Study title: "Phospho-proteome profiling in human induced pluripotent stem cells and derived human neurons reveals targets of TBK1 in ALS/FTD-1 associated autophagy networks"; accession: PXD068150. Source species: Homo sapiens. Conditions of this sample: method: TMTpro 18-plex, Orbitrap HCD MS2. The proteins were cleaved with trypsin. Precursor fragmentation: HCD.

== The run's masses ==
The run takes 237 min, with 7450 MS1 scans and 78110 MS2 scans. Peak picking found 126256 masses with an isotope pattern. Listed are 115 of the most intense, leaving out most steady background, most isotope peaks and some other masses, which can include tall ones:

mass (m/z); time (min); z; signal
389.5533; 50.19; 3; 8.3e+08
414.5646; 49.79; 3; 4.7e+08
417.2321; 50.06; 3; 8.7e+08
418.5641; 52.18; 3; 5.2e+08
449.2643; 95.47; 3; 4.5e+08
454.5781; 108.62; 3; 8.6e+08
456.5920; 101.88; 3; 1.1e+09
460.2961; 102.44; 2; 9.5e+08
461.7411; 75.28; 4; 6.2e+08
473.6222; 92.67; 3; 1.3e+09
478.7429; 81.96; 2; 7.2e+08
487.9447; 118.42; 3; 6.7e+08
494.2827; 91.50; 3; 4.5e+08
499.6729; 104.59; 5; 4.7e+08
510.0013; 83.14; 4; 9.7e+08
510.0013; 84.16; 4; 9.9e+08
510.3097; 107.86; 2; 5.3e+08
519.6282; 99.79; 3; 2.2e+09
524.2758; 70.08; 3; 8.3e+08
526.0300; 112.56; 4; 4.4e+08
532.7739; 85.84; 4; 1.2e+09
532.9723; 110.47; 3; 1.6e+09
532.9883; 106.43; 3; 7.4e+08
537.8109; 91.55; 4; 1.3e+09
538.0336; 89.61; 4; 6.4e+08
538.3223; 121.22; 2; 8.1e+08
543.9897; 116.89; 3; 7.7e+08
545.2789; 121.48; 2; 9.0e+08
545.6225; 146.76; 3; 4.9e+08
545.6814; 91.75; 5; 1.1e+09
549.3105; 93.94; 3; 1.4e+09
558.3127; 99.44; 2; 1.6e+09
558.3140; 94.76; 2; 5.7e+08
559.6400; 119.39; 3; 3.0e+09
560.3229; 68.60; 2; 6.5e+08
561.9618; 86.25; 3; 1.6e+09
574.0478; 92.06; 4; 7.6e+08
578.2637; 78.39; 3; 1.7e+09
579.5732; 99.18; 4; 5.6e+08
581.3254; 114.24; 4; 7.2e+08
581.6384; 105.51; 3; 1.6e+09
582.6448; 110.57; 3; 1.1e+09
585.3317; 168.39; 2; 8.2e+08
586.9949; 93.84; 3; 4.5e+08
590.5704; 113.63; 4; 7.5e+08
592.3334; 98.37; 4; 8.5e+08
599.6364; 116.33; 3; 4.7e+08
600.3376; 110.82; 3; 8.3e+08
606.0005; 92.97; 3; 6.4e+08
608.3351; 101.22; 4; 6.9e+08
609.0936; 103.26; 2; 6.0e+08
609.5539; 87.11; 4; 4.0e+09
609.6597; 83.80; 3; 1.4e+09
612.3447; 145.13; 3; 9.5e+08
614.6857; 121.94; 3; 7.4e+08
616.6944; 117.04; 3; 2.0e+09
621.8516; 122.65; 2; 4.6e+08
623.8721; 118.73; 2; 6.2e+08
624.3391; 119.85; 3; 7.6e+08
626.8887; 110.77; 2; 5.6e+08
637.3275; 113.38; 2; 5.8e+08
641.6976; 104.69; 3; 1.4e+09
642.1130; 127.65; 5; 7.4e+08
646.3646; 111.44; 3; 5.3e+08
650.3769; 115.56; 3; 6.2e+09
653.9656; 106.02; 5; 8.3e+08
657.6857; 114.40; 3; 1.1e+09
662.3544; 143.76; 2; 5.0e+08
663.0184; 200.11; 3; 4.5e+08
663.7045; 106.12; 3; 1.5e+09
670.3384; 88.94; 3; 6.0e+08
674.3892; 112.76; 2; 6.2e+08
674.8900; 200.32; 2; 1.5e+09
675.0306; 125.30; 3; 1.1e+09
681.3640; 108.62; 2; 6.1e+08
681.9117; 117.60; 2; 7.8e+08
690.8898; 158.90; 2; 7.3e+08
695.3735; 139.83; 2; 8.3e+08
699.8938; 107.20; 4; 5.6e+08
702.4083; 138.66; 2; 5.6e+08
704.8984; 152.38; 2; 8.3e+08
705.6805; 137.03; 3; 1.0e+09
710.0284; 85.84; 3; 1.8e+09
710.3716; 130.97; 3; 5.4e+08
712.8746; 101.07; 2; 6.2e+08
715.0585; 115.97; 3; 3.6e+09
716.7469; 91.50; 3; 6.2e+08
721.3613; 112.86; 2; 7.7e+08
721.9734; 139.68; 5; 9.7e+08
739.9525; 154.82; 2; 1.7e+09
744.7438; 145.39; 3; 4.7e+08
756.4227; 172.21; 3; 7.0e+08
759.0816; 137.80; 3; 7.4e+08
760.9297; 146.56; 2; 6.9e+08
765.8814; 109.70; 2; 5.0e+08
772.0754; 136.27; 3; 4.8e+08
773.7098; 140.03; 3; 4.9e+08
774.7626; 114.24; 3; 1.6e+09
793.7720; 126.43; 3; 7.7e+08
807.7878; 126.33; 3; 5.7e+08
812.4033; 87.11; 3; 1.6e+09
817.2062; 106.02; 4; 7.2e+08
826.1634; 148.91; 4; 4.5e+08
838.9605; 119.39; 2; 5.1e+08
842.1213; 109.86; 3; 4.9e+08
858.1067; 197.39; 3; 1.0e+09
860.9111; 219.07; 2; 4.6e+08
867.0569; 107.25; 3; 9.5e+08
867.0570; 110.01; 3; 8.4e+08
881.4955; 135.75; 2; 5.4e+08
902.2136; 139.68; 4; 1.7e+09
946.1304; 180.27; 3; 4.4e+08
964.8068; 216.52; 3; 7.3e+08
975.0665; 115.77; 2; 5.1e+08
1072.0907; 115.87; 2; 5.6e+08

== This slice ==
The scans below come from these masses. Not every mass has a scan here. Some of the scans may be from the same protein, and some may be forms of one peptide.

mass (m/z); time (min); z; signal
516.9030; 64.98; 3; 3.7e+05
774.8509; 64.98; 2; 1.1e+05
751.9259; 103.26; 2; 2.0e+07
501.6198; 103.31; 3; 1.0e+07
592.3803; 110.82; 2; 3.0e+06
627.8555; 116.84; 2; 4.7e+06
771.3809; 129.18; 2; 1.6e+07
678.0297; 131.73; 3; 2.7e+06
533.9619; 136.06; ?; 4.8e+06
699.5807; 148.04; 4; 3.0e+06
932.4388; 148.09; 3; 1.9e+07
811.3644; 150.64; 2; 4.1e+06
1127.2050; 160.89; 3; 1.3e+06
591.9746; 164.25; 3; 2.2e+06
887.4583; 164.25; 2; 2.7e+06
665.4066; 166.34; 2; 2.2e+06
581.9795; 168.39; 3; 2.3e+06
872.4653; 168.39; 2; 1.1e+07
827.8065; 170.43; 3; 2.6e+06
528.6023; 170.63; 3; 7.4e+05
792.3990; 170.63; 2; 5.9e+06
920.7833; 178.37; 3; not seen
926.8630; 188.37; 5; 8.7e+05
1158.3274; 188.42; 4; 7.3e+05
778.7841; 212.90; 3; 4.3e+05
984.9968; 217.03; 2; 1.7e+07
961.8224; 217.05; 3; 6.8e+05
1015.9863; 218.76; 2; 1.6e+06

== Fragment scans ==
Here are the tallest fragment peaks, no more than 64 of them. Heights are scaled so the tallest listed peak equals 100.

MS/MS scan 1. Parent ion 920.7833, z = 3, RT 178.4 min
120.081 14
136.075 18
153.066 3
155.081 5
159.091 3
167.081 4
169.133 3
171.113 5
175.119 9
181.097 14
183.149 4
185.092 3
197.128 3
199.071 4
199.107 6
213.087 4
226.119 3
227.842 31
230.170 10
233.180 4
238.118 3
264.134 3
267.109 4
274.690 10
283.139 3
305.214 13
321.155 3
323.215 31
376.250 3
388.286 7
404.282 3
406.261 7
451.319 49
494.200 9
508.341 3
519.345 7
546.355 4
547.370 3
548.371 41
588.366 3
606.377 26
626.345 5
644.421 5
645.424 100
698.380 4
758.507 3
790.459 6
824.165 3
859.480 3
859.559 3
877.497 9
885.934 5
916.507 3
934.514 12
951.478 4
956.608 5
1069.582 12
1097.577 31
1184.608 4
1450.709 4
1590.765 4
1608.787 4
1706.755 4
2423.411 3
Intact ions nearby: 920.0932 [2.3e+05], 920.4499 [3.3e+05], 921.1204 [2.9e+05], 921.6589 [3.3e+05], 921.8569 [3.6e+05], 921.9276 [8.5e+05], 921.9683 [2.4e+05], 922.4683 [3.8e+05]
Possible peptides:
#1 [+304.2071]-TLSPSSGYSSQS[+79.9663]GT[+79.9663]PTLPPK[+304.2071] - 40%
#2 [+304.2071]-TLSPSSGYSS[+79.9663]QSGT[+79.9663]PTLPPK[+304.2071] - 35%
#3 [+304.2071]-TLSPSSGYSS[+79.9663]QS[+79.9663]GTPTLPPK[+304.2071] - 20%
These differ only in where the modification sits.
Source protein: NHS-like protein 3 (NHSL3, Q9P206)
Identified fragments (best match): 136.075 Y immonium, 167.081 internal-SP-H2O, 171.113 internal-PT-CO, 181.097 internal-PT-H2O, 185.092 internal-SP, 199.107 internal-PT, 274.690 y2++, 305.214 intact tag, 323.215 y3++, 406.261 b1, 451.319 y1, 519.345 b2, 548.371 y2, 588.366 b3-H2O, 606.377 b3, 645.424 y3, 758.507 y4, 790.459 b5, 859.480 b6-H2O, 859.559 y5, 877.497 b6, 916.507 b7-H2O, 934.514 b7, 956.608 y6, 1069.582 a8, 1097.577 b8, 1184.608 b9, 1706.755 b14-H3PO4

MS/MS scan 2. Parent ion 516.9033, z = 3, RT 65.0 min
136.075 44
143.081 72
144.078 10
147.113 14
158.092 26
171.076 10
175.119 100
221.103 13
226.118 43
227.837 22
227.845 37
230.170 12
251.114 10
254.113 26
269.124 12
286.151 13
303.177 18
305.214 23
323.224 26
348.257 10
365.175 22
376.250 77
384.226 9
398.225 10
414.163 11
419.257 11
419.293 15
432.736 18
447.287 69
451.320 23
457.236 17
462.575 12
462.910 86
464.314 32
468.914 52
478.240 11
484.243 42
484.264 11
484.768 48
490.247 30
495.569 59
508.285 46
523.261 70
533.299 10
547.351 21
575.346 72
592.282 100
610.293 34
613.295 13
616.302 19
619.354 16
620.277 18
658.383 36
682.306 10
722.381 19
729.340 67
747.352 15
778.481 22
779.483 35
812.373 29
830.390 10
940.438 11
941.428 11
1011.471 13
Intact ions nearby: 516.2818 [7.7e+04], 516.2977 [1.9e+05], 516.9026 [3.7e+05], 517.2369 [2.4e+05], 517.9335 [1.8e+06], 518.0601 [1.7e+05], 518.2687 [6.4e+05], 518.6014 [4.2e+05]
Possible peptides:
#1 [+304.2071]-AAQM[+15.9949]HS[+79.9663]GYQR - 99%
Source protein: RNA-binding protein 14 (RBM14, Q96PK6)
Identified fragments: 136.075 Y immonium, 158.092 y1-NH3, 175.119 y1, 286.151 y2-NH3, 303.177 y2, 305.214 intact tag, 348.257 a1, 365.175 y6-H3PO4++, 376.250 b1, 414.163 y6++, 419.293 a2, 447.287 b2, 484.243 precursor-H3PO4+++, 495.569 precursor-CH4SO+++, 523.261 y4, 547.351 a3, 575.346 b3, 592.282 y5-H3PO4, 658.383 b4-CH4SO, 722.381 b4, 729.340 y6-H3PO4

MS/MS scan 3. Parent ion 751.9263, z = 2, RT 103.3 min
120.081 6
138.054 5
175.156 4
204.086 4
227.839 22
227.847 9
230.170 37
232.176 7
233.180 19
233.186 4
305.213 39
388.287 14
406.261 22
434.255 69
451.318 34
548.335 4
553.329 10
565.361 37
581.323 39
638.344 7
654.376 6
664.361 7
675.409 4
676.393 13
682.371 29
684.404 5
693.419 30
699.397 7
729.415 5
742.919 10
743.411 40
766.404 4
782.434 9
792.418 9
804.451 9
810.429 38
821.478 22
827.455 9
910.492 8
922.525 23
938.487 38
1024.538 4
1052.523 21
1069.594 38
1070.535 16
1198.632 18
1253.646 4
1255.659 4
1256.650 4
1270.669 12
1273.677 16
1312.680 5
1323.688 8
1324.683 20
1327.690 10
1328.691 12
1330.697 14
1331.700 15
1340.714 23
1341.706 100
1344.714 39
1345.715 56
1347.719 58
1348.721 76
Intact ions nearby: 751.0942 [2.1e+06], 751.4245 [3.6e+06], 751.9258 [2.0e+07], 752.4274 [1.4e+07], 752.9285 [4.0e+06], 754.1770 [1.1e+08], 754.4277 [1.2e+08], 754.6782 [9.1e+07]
Possible peptides:
#1 [+304.2071]-EFTQQNK[+304.2071] - 99%
Source protein: Acetyl-CoA carboxylase 1 (ACACA, Q13085)
Identified fragments: 120.081 F immonium, 305.213 intact tag, 406.261 a1, 434.255 b1, 451.318 y1, 548.335 y2-NH3, 553.329 a2, 565.361 y2, 581.323 b2, 654.376 a3, 664.361 b3-H2O, 675.409 y3-H2O, 676.393 y3-NH3, 682.371 b3, 693.419 y3, 742.919 precursor-H2O++, 743.411 precursor-NH3++, 782.434 a4, 792.418 b4-H2O, 804.451 y4-NH3, 810.429 b4, 821.478 y4, 910.492 a5, 922.525 y5, 938.487 b5, 1024.538 a6, 1052.523 b6, 1069.594 y6

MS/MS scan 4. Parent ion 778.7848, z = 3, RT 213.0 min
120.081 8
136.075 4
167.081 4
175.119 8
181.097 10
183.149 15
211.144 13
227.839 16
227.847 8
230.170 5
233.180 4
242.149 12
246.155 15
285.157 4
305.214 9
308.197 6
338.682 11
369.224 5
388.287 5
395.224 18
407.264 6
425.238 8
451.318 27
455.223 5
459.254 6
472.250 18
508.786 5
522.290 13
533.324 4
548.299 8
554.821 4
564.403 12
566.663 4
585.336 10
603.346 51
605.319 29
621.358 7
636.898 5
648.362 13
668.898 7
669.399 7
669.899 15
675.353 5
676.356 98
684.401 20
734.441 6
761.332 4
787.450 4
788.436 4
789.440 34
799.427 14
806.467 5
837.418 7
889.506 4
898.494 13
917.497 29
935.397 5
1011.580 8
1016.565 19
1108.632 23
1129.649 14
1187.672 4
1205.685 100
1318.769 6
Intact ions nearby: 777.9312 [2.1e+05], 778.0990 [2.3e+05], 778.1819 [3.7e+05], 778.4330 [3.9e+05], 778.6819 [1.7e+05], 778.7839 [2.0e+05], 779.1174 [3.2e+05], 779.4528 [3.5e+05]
Possible peptides:
#1 [+304.2071]-GGEGALQVLPPLVDVIPEAR - 99%
Source protein: Intraflagellar transport protein 56 (IFT56, A0AVF1)
Identified fragments: 175.119 y1, 183.149 internal-LP-CO, 211.144 internal-LP, 242.149 internal-LQ, 246.155 y2, 305.214 intact tag, 308.197 internal-LPP, 407.264 internal-VLPP, 425.238 internal-PLVD, 455.223 y4-NH3, 472.250 y4, 522.290 internal-PPLVD, 548.299 b3, 554.821 y10++, 585.336 y5, 603.346 y11++, 605.319 b4, 621.358 internal-PPLVDV, 648.362 a5, 676.356 b5, 684.401 y6, 789.440 b6, 799.427 y7, 889.506 a7, 898.494 y8, 917.497 b7, 1011.580 y9, 1016.565 b8, 1108.632 y10, 1129.649 b9, 1187.672 y11-H2O, 1205.685 y11, 1318.769 y12

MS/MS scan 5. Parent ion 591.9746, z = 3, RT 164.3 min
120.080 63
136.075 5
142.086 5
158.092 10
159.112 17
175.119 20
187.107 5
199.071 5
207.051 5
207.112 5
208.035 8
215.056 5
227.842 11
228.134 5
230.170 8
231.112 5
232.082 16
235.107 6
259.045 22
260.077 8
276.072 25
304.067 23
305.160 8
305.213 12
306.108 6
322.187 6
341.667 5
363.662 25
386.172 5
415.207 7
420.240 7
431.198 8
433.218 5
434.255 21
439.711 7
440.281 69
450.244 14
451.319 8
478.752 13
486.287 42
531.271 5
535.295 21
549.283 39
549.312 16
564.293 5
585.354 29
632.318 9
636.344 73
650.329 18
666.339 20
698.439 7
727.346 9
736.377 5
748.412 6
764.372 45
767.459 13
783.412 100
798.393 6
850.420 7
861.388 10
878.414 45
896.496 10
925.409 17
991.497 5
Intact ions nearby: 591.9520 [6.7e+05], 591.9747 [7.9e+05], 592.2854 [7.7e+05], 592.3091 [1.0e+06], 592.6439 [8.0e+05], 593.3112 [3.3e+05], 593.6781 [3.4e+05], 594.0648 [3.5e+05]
Possible peptides:
#1 [+304.2071]-EDTNNLFSVQFR - 99%
Source protein: Presequence protease, mitochondrial (PITRM1, Q5JRX3)
Identified fragments: 120.080 F immonium, 158.092 y1-NH3, 159.112 internal-SV-CO, 175.119 y1, 187.107 internal-SV, 207.112 internal-FS-CO, 228.134 internal-NL, 235.107 internal-FS, 305.160 y2-NH3, 305.213 intact tag, 322.187 y2, 433.218 y3-NH3, 434.255 b1, 450.244 y3, 531.271 b2-H2O, 549.283 b2, 549.312 y4, 632.318 b3-H2O, 636.344 y5, 650.329 b3, 736.377 a4, 764.372 b4, 783.412 y6, 850.420 a5, 861.388 b5-NH3, 878.414 b5, 896.496 y7, 991.497 b6

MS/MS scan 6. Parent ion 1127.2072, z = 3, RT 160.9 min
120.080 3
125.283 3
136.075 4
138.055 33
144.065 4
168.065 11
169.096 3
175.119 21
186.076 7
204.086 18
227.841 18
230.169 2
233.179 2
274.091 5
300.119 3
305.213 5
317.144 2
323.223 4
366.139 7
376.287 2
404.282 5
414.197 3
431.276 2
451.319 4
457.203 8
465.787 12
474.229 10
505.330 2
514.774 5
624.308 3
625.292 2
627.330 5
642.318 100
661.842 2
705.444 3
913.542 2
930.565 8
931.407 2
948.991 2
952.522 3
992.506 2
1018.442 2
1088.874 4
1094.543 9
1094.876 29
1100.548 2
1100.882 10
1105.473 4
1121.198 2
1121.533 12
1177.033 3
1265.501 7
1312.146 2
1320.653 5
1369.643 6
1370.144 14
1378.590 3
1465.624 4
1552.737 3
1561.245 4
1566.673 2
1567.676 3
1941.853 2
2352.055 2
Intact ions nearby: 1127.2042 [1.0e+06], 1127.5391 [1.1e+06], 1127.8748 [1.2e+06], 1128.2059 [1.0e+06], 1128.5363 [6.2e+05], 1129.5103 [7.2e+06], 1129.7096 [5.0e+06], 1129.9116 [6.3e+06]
Possible peptides:
#1 [+304.2071]-VTSLRS[+79.9663]PGASVSSSLTSLC[+57.0215]SSSSDPAPSDR - 99%
Source protein: NHS-like protein 3 (NHSL3, Q9P206)
Identified fragments: 169.096 internal-PA, 175.119 y1, 300.119 internal-SDP, 305.213 intact tag, 376.287 a1, 404.282 b1, 431.276 b5++, 457.203 y4-NH3, 465.787 b6-H3PO4++, 474.229 y4, 505.330 b2, 514.774 b6++, 624.308 y6-H2O, 625.292 y6-NH3, 627.330 b9++, 642.318 y6, 661.842 b10-H2O++, 705.444 b4, 930.565 b6-H3PO4, 931.407 y9, 948.991 b16-H2O++, 952.522 b17-H3PO4++, 992.506 b17-H2O++, 1018.442 y10, 1094.543 precursor-H3PO4+++, 1094.876 precursor-H3PO4+++ M+1, 1105.473 y11, 1121.198 precursor-H2O+++, 1121.533 precursor-NH3+++, 1265.501 y12, 1320.653 b24-H3PO4++, 1369.643 b24++, 1370.144 b24++ M+1, 1378.590 y13, 1465.624 y14, 1566.673 y15, 1567.676 y15 M+1, 2352.055 y24

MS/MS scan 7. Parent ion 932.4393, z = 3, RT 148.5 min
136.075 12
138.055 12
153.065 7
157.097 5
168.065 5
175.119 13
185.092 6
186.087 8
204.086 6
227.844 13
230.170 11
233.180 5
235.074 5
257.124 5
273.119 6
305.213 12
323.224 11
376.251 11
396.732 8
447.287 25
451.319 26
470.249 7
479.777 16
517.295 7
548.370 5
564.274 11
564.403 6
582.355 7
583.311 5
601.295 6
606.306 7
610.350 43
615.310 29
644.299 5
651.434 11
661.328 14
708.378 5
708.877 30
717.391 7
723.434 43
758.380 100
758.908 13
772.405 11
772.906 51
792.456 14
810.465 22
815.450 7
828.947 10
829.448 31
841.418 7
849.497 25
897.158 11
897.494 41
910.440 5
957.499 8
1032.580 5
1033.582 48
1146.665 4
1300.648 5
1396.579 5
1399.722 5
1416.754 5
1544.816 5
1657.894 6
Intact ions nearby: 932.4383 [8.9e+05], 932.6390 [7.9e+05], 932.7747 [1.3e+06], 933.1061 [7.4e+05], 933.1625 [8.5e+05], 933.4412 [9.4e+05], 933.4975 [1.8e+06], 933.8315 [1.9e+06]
Possible peptides:
#1 [+304.2071]-AAYLSM[+15.9949]SQGAVANANST[+79.9663]PPPYER - 90%
#2 [+304.2071]-AAYLSM[+15.9949]SQGAVANANS[+79.9663]TPPPYER - 10%
These differ only in where the modification sits.
Source protein: RNA-binding protein 14 (RBM14, Q96PK6)
Identified fragments (best match): 136.075 Y immonium, 175.119 y1, 257.124 internal-QGA, 273.119 internal-SQG, 305.213 intact tag, 376.251 b1, 447.287 b2, 564.274 y4, 582.355 a3, 610.350 b3, 644.299 y5-NH3, 661.328 y5, 723.434 b4, 758.380 y6, 792.456 b5-H2O, 810.465 b5, 841.418 y7-H3PO4, 957.499 b6, 1300.648 b10, 1396.579 y12, 1399.722 b11

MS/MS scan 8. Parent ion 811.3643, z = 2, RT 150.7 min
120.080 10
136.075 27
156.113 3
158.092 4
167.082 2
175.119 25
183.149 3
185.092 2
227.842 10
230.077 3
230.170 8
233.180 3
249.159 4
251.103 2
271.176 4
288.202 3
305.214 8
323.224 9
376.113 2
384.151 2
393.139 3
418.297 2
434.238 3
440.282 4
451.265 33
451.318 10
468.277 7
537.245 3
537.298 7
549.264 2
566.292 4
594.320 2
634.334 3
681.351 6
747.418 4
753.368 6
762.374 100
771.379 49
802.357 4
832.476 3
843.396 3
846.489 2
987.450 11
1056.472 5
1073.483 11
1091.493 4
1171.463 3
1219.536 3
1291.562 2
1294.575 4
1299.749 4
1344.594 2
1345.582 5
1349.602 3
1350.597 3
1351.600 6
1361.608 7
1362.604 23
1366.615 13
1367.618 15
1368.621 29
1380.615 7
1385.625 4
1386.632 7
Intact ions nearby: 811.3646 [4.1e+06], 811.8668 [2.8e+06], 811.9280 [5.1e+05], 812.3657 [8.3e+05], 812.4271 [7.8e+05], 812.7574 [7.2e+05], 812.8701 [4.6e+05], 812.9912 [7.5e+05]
Possible peptides:
#1 [+304.2071]-YS[+79.9663]GSYNDYLR - 98%
Source protein: RNA-binding protein 14 (RBM14, Q96PK6)
Identified fragments: 136.075 Y immonium, 158.092 y1-NH3, 175.119 y1, 230.077 internal-ND, 251.103 internal-SY, 271.176 y2-NH3, 288.202 y2, 305.214 intact tag, 393.139 internal-YND, 434.238 y3-NH3, 440.282 a1, 451.265 y3, 468.277 b1, 537.298 b2-H3PO4, 549.264 y4-NH3, 566.292 y4, 594.320 b3-H3PO4, 681.351 b4-H3PO4, 762.374 precursor-H3PO4++, 802.357 precursor-H2O++, 843.396 y6, 987.450 y8, 1056.472 y9-H3PO4, 1073.483 b7-H3PO4, 1171.463 b7

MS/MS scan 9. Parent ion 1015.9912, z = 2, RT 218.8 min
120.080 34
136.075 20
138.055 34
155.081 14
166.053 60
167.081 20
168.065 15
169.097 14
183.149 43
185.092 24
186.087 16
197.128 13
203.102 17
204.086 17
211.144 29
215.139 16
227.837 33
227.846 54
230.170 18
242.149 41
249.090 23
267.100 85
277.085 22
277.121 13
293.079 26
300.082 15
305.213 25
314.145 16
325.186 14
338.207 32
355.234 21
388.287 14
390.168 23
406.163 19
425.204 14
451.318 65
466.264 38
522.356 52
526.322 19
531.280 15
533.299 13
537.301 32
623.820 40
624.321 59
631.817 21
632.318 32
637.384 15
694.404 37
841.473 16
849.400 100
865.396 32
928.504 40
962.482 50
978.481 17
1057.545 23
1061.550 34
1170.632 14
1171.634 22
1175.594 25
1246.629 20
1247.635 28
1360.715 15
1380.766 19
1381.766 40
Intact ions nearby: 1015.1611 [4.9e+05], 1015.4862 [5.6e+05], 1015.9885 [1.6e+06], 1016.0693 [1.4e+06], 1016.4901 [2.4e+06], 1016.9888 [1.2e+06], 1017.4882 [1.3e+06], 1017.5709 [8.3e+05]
Possible peptides:
#1 [+304.2071]-NNSNDIVNAIMELT[+79.9663]V - 90%
Source protein: Nascent polypeptide-associated complex subunit alpha-2 (NACA2, Q9H009)
Identified fragments: 305.213 intact tag, 533.299 b2, 849.400 b5, 962.482 b6, 1061.550 b7, 1175.594 b8, 1246.629 b9, 1247.635 b9 M+1

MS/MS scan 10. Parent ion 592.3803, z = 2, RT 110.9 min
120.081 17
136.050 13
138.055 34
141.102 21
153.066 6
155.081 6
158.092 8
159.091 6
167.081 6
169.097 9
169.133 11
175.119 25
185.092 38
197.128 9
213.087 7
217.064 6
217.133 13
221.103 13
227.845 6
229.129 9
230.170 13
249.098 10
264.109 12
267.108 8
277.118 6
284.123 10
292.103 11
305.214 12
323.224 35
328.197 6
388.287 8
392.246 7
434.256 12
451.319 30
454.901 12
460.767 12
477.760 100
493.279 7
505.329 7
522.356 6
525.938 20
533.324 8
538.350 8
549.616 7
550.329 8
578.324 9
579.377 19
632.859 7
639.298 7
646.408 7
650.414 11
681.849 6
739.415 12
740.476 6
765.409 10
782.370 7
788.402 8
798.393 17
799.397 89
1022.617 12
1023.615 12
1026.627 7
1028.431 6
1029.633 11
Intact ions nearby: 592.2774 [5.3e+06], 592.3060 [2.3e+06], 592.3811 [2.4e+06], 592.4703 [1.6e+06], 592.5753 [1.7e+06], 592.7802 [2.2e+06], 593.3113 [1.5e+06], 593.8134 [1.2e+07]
Possible peptides:
#1 [+304.2071]-EVLHLLR - 30%
#2 none of these - 70%
Source protein: Intraflagellar transport protein 56 (IFT56, A0AVF1) (or a close relative), if the peptide is right
Identified fragments: 158.092 y1-NH3, 175.119 y1, 305.214 intact tag, 434.256 b1, 533.324 b2, 538.350 y4, 646.408 b3

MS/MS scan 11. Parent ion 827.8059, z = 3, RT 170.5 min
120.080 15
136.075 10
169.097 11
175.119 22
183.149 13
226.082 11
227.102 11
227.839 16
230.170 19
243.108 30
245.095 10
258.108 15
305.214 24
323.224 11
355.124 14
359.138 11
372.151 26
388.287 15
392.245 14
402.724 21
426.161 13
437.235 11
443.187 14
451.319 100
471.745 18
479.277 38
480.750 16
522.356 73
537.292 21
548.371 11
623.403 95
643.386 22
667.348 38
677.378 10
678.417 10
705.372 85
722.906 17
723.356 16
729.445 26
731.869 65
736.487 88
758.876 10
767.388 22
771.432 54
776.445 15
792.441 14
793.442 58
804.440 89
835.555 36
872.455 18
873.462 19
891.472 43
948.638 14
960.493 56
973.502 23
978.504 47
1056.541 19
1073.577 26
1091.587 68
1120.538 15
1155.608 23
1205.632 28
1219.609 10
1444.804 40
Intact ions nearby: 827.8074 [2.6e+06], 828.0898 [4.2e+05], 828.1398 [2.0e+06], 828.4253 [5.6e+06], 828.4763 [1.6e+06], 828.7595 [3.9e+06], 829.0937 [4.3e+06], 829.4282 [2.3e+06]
Possible peptides:
#1 [+304.2071]-SSPEVSSINQEALVLTAK[+304.2071] - 99%
Source protein: Chromatin accessibility complex protein 1 (CHRAC1, Q9NRG0)
Identified fragments: 227.102 internal-PE, 243.108 internal-NQ, 258.108 internal-QE, 305.214 intact tag, 372.151 internal-NQE, 392.245 b1, 443.187 internal-NQEA, 451.319 y1, 479.277 b2, 522.356 y2, 623.403 y3, 677.378 a4, 705.372 b4, 736.487 y4, 776.445 a5, 804.440 b5, 835.555 y5, 873.462 b6-H2O, 891.472 b6, 948.638 y6, 960.493 b7-H2O, 978.504 b7, 1073.577 b8-H2O, 1091.587 b8, 1205.632 b9

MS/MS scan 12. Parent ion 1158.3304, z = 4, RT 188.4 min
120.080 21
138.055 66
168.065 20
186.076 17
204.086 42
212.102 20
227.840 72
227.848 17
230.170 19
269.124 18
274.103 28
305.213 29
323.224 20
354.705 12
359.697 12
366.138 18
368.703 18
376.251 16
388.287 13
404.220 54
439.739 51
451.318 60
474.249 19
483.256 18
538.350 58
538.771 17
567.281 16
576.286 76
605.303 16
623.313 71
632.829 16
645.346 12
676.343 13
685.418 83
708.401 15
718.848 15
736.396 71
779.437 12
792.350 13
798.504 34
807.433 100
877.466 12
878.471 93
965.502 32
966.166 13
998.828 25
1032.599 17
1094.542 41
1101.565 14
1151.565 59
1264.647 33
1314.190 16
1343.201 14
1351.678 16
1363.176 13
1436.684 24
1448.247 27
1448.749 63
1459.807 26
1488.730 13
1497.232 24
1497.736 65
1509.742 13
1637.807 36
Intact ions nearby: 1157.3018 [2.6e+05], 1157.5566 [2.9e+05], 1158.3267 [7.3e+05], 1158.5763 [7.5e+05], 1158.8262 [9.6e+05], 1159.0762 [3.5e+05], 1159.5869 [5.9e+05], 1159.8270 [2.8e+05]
Possible peptides:
#1 [+304.2071]-AC[+57.0215]SLAASEGLSSAQPNGPPEAEPRPPQS[+79.9663]PASTASFIFSK[+304.2071] - 90%
Source protein: NHS-like protein 3 (NHSL3, Q9P206)
Identified fragments: 120.080 F immonium, 212.102 internal-PN, 269.124 internal-PNG, 274.103 internal-SEG, 305.213 intact tag, 376.251 b1, 451.318 y1, 538.350 y2, 605.303 b3-H2O, 623.313 b3, 685.418 y3, 708.401 a4, 736.396 b4, 779.437 a5, 798.504 y4, 807.433 b5, 877.466 y14-H3PO4++, 878.471 b6, 965.502 b7, 1032.599 y6, 1094.542 b8, 1101.565 y17++, 1151.565 b9, 1264.647 b10, 1314.190 y22-H3PO4++, 1351.678 b11, 1363.176 y22++, 1448.247 y25-H3PO4++, 1448.749 y25-H3PO4++ M+1, 1459.807 y11, 1488.730 y25-NH3++, 1497.232 y25++, 1497.736 y25++ M+1, 1509.742 b13, 1637.807 b14

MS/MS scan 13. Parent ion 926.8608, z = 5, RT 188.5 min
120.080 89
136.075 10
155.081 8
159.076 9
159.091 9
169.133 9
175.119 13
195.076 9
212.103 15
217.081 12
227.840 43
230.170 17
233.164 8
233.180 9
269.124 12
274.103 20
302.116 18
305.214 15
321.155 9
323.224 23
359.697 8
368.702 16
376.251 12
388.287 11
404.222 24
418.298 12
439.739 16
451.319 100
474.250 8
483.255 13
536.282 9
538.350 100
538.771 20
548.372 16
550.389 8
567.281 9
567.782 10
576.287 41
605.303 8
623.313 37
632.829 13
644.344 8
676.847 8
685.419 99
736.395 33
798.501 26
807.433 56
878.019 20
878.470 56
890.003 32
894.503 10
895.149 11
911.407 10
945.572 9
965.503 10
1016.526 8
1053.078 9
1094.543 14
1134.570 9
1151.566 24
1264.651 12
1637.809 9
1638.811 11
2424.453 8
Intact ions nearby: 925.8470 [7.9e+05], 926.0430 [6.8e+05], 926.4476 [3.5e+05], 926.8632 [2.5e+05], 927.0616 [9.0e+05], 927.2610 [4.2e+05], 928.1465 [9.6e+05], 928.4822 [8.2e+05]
Possible peptides:
#1 [+304.2071]-AC[+57.0215]SLAASEGLSSAQPNGPPEAEPRPPQS[+79.9663]PASTASFIFSK[+304.2071] - 35%
#2 [+304.2071]-AC[+57.0215]SLAASEGLSSAQPNGPPEAEPRPPQSPASTAS[+79.9663]FIFSK[+304.2071] - 25%
#3 [+304.2071]-AC[+57.0215]SLAASEGLSSAQPNGPPEAEPRPPQSPAS[+79.9663]TASFIFSK[+304.2071] - 15%
#4 [+304.2071]-AC[+57.0215]SLAASEGLSSAQPNGPPEAEPRPPQSPAST[+79.9663]ASFIFSK[+304.2071] - 10%
These differ only in where the modification sits.
Source protein: NHS-like protein 3 (NHSL3, Q9P206)
Identified fragments (best match): 120.080 F immonium, 155.081 internal-GP, 159.076 internal-AS, 212.103 internal-PN, 217.081 internal-SE, 269.124 internal-PNG, 274.103 internal-SEG, 305.214 intact tag, 376.251 b1, 451.319 y1, 536.282 b2, 538.350 y2, 605.303 b3-H2O, 623.313 b3, 685.419 y3, 736.395 b4, 798.501 y4, 807.433 b5, 878.470 b6, 945.572 y5, 965.503 b7, 1094.543 b8, 1151.566 b9, 1264.651 b10, 1637.809 b14, 1638.811 b14 M+1

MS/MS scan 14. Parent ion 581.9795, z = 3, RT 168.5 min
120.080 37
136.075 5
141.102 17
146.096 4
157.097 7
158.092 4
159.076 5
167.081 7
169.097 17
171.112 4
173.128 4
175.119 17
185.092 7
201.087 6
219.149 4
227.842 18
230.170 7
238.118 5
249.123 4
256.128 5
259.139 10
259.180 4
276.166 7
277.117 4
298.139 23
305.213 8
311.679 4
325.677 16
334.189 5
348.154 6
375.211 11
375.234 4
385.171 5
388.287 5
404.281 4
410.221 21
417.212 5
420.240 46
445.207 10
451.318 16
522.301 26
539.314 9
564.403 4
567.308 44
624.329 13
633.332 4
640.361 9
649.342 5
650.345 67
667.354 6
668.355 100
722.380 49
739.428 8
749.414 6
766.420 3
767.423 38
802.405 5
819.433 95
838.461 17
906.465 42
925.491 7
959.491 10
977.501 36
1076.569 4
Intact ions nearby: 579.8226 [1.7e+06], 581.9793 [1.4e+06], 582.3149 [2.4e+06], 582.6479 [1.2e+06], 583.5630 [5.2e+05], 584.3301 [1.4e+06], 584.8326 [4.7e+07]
Possible peptides:
#1 [+304.2071]-DFTVASPAEFVTR - 99%
Source protein: Acetyl-CoA carboxylase 1 (ACACA, Q13085) (or a close relative)
Identified fragments: 120.080 F immonium, 141.102 internal-PA-CO, 157.097 internal-SP-CO, 158.092 y1-NH3, 159.076 internal-AS, 167.081 internal-SP-H2O, 169.097 internal-PA, 171.112 internal-VA, 175.119 y1, 185.092 internal-SP, 201.087 internal-AE, 238.118 internal-ASP-H2O, 249.123 internal-FT, 256.128 internal-ASP, 259.139 y2-NH3, 276.166 y2, 277.117 internal-EF, 298.139 internal-PAE, 305.213 intact tag, 348.154 internal-AEF, 375.234 y3, 385.171 internal-SPAE, 410.221 y7++, 420.240 b1, 445.207 internal-PAEF, 522.301 y4, 539.314 a2, 567.308 b2, 633.332 y5-H2O, 640.361 a3, 650.345 b3-H2O, 668.355 b3, 722.380 y6, 739.428 a4, 749.414 b4-H2O, 767.423 b4, 802.405 y7-NH3, 819.433 y7, 838.461 b5, 906.465 y8, 925.491 b6, 959.491 y9-H2O, 977.501 y9, 1076.569 y10

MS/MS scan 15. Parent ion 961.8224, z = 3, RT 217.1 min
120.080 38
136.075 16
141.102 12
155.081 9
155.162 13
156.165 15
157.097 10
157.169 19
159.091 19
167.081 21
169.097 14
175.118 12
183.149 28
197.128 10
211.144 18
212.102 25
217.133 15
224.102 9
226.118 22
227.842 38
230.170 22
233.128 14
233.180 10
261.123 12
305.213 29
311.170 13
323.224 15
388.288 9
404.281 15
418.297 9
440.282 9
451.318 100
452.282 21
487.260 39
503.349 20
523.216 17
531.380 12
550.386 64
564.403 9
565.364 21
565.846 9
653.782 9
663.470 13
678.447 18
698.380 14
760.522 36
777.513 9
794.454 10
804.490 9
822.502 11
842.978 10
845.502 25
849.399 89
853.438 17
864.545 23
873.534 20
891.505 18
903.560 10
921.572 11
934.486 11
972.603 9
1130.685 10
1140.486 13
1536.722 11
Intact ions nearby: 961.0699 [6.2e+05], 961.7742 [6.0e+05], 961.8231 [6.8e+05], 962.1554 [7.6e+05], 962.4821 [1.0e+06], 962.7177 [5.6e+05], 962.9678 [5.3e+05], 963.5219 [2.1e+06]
Possible peptides:
#1 [+304.2071]-FIIGSVS[+79.9663]EDNSEDEISNLVK[+304.2071] - 75%
#2 [+304.2071]-FIIGSVSEDNS[+79.9663]EDEISNLVK[+304.2071] - 20%
These differ only in where the modification sits.
Source protein: Acetyl-CoA carboxylase 1 (ACACA, Q13085)
Identified fragments (best match): 120.080 F immonium, 305.213 intact tag, 451.318 y1, 452.282 b1, 550.386 y2, 565.364 b2, 663.470 y3, 678.447 b3, 777.513 y4, 804.490 b5-H2O, 822.502 b5, 864.545 y5, 903.560 b6-H2O, 921.572 b6

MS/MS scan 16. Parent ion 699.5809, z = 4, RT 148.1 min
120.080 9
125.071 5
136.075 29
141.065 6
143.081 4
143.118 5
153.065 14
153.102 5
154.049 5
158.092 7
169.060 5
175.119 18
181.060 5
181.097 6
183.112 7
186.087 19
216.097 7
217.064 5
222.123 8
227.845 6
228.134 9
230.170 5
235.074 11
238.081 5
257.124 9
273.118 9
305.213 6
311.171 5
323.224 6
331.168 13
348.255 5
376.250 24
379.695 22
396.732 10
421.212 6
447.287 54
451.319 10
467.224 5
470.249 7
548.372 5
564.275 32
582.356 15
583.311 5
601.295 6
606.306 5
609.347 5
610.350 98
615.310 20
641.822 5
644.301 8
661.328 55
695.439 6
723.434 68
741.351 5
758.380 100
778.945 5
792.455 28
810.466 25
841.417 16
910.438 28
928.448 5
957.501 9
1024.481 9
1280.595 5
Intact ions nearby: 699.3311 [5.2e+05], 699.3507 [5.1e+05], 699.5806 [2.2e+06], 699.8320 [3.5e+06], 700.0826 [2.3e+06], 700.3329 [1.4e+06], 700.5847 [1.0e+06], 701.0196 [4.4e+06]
Same neutral mass as scan 7, in a different charge state and at about the same time. Recurring here: that scan's b3, b4, b5, b6, y1, y4, y5 and y6.
Possible peptides:
#1 [+304.2071]-AAYLSM[+15.9949]SQGAVANANST[+79.9663]PPPYER - 95%
Source protein: RNA-binding protein 14 (RBM14, Q96PK6)
Identified fragments: 136.075 Y immonium, 158.092 y1-NH3, 175.119 y1, 186.087 internal-QG, 216.097 internal-SQ, 217.064 internal-SM[+15.9949]-H2O, 228.134 internal-GAV, 235.074 internal-SM[+15.9949], 257.124 internal-QGA, 273.118 internal-SQG, 305.213 intact tag, 331.168 y5++, 348.255 a1, 376.250 b1, 379.695 y6++, 421.212 y7-H3PO4++, 447.287 b2, 467.224 y3, 564.275 y4, 582.356 a3, 610.350 b3, 644.301 y5-NH3, 661.328 y5, 695.439 a4, 723.434 b4, 741.351 y6-NH3, 758.380 y6, 792.455 b5-H2O, 810.466 b5, 841.417 y7-H3PO4, 928.448 y8-H3PO4, 957.501 b6

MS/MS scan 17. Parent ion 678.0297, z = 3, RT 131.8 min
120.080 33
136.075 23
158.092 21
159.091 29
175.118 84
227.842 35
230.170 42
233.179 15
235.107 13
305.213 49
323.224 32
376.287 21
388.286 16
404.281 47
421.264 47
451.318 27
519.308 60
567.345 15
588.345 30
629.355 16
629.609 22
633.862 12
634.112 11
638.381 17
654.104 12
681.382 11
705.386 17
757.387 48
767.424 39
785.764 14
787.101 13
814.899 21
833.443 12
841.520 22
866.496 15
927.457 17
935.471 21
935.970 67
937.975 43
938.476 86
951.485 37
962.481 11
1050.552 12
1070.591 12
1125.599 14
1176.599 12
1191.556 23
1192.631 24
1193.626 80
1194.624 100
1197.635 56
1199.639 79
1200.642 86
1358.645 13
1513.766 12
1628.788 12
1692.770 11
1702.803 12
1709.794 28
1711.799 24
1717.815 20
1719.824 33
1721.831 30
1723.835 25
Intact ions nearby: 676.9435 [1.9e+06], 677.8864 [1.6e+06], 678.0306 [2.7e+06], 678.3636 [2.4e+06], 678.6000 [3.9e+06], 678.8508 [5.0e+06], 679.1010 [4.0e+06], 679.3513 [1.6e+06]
Possible peptides:
#1 [+304.2071]-VDWQENDFSK[+304.2071]R - 99%
Source protein: Acetyl-CoA carboxylase 1 (ACACA, Q13085)
Identified fragments: 120.080 F immonium, 158.092 y1-NH3, 159.091 W immonium, 175.118 y1, 305.213 intact tag, 376.287 a1, 404.281 b1, 421.264 y4++, 519.308 b2, 705.386 b3, 757.387 y9++, 814.899 y10++, 833.443 b4, 841.520 y4, 962.481 b5, 1070.591 y6, 1191.556 b7, 1199.639 y7, 1200.642 y7 M+1, 1513.766 y9, 1628.788 y10
Apparently also in the isolation window: [+304.2071]-VYAEVNSLR, 2+, precursor 677.89. Ions: 567.345 b2, 588.345 y5, 638.381 b3, 767.424 b4, 866.496 b5, 951.485 y8

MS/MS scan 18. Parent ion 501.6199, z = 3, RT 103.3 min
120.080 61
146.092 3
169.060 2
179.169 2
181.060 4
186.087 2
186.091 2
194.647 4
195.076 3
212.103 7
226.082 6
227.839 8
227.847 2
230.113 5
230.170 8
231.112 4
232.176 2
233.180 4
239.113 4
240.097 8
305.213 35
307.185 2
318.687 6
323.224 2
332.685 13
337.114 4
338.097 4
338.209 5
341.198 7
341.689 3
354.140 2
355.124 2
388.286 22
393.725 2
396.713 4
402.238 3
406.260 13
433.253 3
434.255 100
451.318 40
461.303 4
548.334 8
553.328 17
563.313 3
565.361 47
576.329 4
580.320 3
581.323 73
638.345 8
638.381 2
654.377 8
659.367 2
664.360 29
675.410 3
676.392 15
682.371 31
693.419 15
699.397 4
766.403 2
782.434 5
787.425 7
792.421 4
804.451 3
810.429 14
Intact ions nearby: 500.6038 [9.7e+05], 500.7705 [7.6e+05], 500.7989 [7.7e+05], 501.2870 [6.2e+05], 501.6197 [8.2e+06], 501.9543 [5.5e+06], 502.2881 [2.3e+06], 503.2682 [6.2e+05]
Same neutral mass as scan 3, in a different charge state and at about the same time. Shared peaks include that scan's b1, b2, b3, b4, y1, y2 and y3.
Possible peptides:
#1 [+304.2071]-EFTQQNK[+304.2071] - 99%
Source protein: Acetyl-CoA carboxylase 1 (ACACA, Q13085)
Identified fragments: 120.080 F immonium, 212.103 internal-TQ-H2O, 230.113 internal-TQ, 305.213 intact tag, 406.260 a1, 434.255 b1, 451.318 y1, 548.334 y2-NH3, 553.328 a2, 563.313 b2-H2O, 565.361 y2, 581.323 b2, 654.377 a3, 664.360 b3-H2O, 675.410 y3-H2O, 676.392 y3-NH3, 682.371 b3, 693.419 y3, 782.434 a4, 792.421 b4-H2O, 804.451 y4-NH3, 810.429 b4

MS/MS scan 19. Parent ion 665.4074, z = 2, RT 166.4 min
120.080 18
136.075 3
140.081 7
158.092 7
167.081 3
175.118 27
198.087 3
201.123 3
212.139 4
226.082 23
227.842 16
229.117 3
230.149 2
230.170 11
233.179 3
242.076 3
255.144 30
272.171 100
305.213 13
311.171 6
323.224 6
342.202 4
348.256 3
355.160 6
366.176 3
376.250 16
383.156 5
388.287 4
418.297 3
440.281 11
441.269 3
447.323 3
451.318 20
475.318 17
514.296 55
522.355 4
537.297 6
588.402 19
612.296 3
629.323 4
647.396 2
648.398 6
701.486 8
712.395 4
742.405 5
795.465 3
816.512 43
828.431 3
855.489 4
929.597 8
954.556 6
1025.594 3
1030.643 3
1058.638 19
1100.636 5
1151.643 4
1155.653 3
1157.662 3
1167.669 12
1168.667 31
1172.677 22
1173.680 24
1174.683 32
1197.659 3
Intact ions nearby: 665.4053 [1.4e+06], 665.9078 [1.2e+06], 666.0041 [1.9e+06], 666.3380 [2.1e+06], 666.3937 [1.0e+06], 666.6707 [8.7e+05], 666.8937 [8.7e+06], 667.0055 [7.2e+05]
Possible peptides:
#1 [+304.2071]-AVLLDLEPR - 99%
Source protein: Tubulin gamma-2 chain (TUBG2, Q9NRH3) (or a close relative)
Identified fragments: 158.092 y1-NH3, 175.118 y1, 201.123 internal-LD-CO, 229.117 internal-LD, 255.144 y2-NH3, 272.171 y2, 305.213 intact tag, 342.202 internal-LLD, 348.256 a1, 376.250 b1, 441.269 internal-VLLD, 447.323 a2, 475.318 b2, 514.296 y4, 588.402 b3, 612.296 y5-NH3, 629.323 y5, 701.486 b4, 742.405 y6, 816.512 b5, 855.489 y7, 929.597 b6, 954.556 y8, 1030.643 a7, 1058.638 b7

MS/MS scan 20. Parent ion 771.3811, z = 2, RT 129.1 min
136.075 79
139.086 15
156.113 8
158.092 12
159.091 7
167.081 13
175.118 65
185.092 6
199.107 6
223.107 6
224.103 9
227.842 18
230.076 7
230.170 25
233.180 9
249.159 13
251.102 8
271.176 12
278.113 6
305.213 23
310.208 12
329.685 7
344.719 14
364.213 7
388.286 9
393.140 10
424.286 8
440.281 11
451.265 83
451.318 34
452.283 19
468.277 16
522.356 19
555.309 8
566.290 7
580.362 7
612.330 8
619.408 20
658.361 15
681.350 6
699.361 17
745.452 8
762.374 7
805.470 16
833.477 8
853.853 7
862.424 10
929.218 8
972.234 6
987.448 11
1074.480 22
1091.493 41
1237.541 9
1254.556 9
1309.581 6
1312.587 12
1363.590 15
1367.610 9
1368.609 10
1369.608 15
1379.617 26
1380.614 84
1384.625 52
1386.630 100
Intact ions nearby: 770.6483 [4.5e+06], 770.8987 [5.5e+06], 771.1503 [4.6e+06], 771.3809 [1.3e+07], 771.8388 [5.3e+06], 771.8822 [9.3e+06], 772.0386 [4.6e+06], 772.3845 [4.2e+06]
Compared with scan 8, this peptide measures about 79.97 Da lighter. Recurring here: scan 8's b1, y1, y3, y4 and y8. Moved by the same mass: scan 8's b7 to 1091.493.
Possible peptides:
#1 [+304.2071]-YSGSYNDYLR - 99%
Source protein: RNA-binding protein 14 (RBM14, Q96PK6)
Identified fragments: 136.075 Y immonium, 158.092 y1-NH3, 175.118 y1, 271.176 y2-NH3, 305.213 intact tag, 393.140 internal-YND, 440.281 a1, 451.265 y3, 468.277 b1, 555.309 b2, 566.290 y4, 612.330 b3, 681.350 b4-H2O, 699.361 b4, 762.374 precursor-H2O++, 862.424 b5, 987.448 y8, 1074.480 y9, 1091.493 b7, 1254.556 b8

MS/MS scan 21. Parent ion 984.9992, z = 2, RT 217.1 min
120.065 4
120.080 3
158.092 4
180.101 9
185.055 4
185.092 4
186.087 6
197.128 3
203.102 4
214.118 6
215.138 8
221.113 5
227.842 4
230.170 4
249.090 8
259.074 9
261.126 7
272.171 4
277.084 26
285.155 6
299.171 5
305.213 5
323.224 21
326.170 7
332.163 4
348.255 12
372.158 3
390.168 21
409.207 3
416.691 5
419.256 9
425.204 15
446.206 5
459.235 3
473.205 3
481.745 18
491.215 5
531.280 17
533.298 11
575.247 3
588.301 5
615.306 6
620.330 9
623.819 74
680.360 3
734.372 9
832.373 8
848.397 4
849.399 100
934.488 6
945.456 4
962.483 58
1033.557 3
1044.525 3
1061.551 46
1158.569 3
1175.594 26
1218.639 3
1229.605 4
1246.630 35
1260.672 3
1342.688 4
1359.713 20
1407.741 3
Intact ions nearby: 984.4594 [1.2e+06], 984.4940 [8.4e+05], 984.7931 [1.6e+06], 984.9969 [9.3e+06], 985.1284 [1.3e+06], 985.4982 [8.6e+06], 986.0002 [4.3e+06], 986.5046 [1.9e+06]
Possible peptides:
#1 [+304.2071]-NNSNDIVNAIM[+15.9949]ELTV picked at isotope +2 - 90%
Source protein: Nascent polypeptide-associated complex subunit alpha-2 (NACA2, Q9H009)
Identified fragments: 158.092 internal-NA-CO, 186.087 internal-NA, 197.128 internal-LT-H2O, 214.118 internal-VN, 215.138 internal-LT, 249.090 internal-M[+15.9949]E-CO, 259.074 internal-M[+15.9949]E-H2O, 261.126 internal-IM[+15.9949], 277.084 internal-M[+15.9949]E, 285.155 internal-VNA, 299.171 internal-NAI, 305.213 intact tag, 332.163 internal-AIM[+15.9949], 372.158 internal-IM[+15.9949]E-H2O, 390.168 internal-IM[+15.9949]E, 419.256 b1, 446.206 internal-NAIM[+15.9949], 491.215 internal-M[+15.9949]ELT, 533.298 b2, 620.330 b3, 734.372 b4, 832.373 b5-NH3, 849.399 b5, 934.488 a6, 945.456 b6-NH3, 962.483 b6, 1033.557 a7, 1044.525 b7-NH3, 1061.551 b7, 1158.569 b8-NH3, 1175.594 b8, 1218.639 a9, 1229.605 b9-NH3, 1246.630 b9, 1342.688 b10-NH3, 1359.713 b10

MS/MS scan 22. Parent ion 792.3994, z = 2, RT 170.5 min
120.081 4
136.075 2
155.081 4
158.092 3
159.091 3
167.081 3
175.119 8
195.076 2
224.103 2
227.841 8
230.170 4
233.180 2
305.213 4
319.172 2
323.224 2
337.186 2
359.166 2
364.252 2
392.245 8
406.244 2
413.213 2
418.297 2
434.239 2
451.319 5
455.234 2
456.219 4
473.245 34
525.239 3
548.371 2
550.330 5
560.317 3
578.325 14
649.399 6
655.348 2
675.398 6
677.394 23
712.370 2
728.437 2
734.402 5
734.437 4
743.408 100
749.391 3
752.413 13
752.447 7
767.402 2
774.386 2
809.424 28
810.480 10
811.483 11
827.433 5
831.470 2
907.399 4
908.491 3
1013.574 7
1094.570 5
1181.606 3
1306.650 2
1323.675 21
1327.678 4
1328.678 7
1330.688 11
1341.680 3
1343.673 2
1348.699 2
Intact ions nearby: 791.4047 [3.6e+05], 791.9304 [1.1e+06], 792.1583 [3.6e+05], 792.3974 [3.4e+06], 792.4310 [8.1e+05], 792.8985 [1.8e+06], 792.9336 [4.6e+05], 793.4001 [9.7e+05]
Possible peptides:
#1 [+304.2071]-SWVPGLS[+79.9663]PGGSR - 99%
Source protein: NHS-like protein 3 (NHSL3, Q9P206)
Identified fragments: 155.081 internal-PG, 158.092 y1-NH3, 159.091 W immonium, 175.119 y1, 305.213 intact tag, 319.172 y3, 359.166 y4-NH3, 364.252 a1, 392.245 b1, 455.234 y5-H2O, 456.219 y5-NH3, 473.245 y5, 550.330 a2, 560.317 b2-H2O, 578.325 b2, 649.399 a3, 655.348 y7-H3PO4, 677.394 b3, 712.370 y8-H3PO4, 743.408 precursor-H3PO4++, 809.424 y9-H3PO4, 831.470 b5, 907.399 y9, 908.491 y10-H3PO4, 1013.574 b7-H3PO4, 1094.570 y11-H3PO4

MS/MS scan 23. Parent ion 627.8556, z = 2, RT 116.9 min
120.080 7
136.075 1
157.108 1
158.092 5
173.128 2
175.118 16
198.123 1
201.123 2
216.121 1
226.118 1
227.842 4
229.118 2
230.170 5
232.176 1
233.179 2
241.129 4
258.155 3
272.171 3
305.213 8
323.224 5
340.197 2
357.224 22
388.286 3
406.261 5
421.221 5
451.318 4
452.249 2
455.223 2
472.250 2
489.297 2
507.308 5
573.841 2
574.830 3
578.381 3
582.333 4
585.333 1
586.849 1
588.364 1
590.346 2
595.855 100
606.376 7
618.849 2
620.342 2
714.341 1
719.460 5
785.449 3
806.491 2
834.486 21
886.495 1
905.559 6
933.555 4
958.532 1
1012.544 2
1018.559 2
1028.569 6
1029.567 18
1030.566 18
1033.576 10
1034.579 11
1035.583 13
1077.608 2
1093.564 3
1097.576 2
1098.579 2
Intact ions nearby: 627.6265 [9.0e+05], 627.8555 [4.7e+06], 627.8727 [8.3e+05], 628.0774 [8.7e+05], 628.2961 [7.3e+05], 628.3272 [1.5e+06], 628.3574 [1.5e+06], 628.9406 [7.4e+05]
Possible peptides:
#1 [+304.2071]-TTVLDVM[+15.9949]R - 99%
Source protein: Tubulin gamma-2 chain (TUBG2, Q9NRH3) (or a close relative)
Identified fragments: 157.108 y1-H2O, 158.092 y1-NH3, 175.118 y1, 258.155 y2-CH4SO, 305.213 intact tag, 357.224 y3-CH4SO, 406.261 b1, 421.221 y3, 472.250 y4-CH4SO, 489.297 b2-H2O, 507.308 b2, 578.381 a3, 585.333 y5-CH4SO, 588.364 b3-H2O, 595.855 precursor-CH4SO++, 606.376 b3, 618.849 precursor-H2O++, 719.460 b4, 785.449 y7-CH4SO, 806.491 a5, 834.486 b5, 905.559 a6, 933.555 b6

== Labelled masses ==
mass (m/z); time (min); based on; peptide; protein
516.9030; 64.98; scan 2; [+304.2071]-AAQM[+15.9949]HS[+79.9663]GYQR; RBM14
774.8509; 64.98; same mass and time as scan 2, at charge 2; [+304.2071]-AAQM[+15.9949]HS[+79.9663]GYQR; RBM14
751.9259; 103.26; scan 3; [+304.2071]-EFTQQNK[+304.2071]; ACACA
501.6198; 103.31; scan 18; [+304.2071]-EFTQQNK[+304.2071]; ACACA
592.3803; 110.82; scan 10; [+304.2071]-EVLHLLR (only a guess); IFT56 (or a close relative), if the peptide is right
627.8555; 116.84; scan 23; [+304.2071]-TTVLDVM[+15.9949]R; TUBG2 (or a close relative)
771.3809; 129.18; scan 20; [+304.2071]-YSGSYNDYLR; RBM14
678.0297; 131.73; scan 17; [+304.2071]-VDWQENDFSK[+304.2071]R; ACACA
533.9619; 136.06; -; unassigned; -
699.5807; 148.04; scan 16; [+304.2071]-AAYLSM[+15.9949]SQGAVANANST[+79.9663]PPPYER; RBM14
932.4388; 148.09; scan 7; [+304.2071]-AAYLSM[+15.9949]SQGAVANANST[+79.9663]PPPYER (site uncertain); RBM14
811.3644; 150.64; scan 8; [+304.2071]-YS[+79.9663]GSYNDYLR; RBM14
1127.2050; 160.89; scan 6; [+304.2071]-VTSLRS[+79.9663]PGASVSSSLTSLC[+57.0215]SSSSDPAPSDR; NHSL3
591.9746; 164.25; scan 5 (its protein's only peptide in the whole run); [+304.2071]-EDTNNLFSVQFR; PITRM1 (rests on one peptide)
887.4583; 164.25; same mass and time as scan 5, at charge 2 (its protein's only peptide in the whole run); [+304.2071]-EDTNNLFSVQFR; PITRM1 (rests on one peptide)
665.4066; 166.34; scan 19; [+304.2071]-AVLLDLEPR; TUBG2 (or a close relative)
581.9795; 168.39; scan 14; [+304.2071]-DFTVASPAEFVTR; ACACA (or a close relative)
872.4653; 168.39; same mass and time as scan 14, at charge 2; [+304.2071]-DFTVASPAEFVTR; ACACA (or a close relative)
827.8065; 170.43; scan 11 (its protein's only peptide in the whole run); [+304.2071]-SSPEVSSINQEALVLTAK[+304.2071]; CHRAC1 (rests on one peptide)
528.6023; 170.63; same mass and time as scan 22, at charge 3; [+304.2071]-SWVPGLS[+79.9663]PGGSR; NHSL3
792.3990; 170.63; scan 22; [+304.2071]-SWVPGLS[+79.9663]PGGSR; NHSL3
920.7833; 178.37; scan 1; [+304.2071]-TLSPSSGYSSQS[+79.9663]GT[+79.9663]PTLPPK[+304.2071] (site uncertain); NHSL3
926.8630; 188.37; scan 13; [+304.2071]-AC[+57.0215]SLAASEGLSSAQPNGPPEAEPRPPQS[+79.9663]PASTASFIFSK[+304.2071] (site uncertain); NHSL3
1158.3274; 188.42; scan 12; [+304.2071]-AC[+57.0215]SLAASEGLSSAQPNGPPEAEPRPPQS[+79.9663]PASTASFIFSK[+304.2071]; NHSL3
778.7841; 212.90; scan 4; [+304.2071]-GGEGALQVLPPLVDVIPEAR; IFT56
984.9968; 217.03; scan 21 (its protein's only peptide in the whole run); [+304.2071]-NNSNDIVNAIM[+15.9949]ELTV picked at isotope +2; NACA2 (rests on one peptide)
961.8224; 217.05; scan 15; [+304.2071]-FIIGSVS[+79.9663]EDNSEDEISNLVK[+304.2071] (site uncertain); ACACA
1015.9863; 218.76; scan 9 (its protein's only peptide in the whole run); [+304.2071]-NNSNDIVNAIMELT[+79.9663]V; NACA2 (rests on one peptide)

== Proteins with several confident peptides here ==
- Scans 1, 6, 12, 13 and 22: 4 peptides of NHS-like protein 3 (NHSL3, Q9P206). These scans cover residues 498-509, 518-537, 557-586 and 879-917 of its 1035 residues.
- Scans 2, 7, 8, 16 and 20: 3 peptides of RNA-binding protein 14 (RBM14, Q96PK6). These scans cover residues 556-578 and 648-667 of its 669 residues.
- Scans 3, 14, 15, 17 and 18: 4 peptides of Acetyl-CoA carboxylase 1 (ACACA, Q13085). These scans cover residues 19-38, 99-111, 267-277 and 1310-1316 of its 2346 residues. 1 of the peptides could also come from a close relative.
- Scans 19 and 23: 2 peptides of Tubulin gamma-2 chain (TUBG2, Q9NRH3). These scans cover residues 64-72 and 288-295 of its 451 residues. Each could also come from a close relative.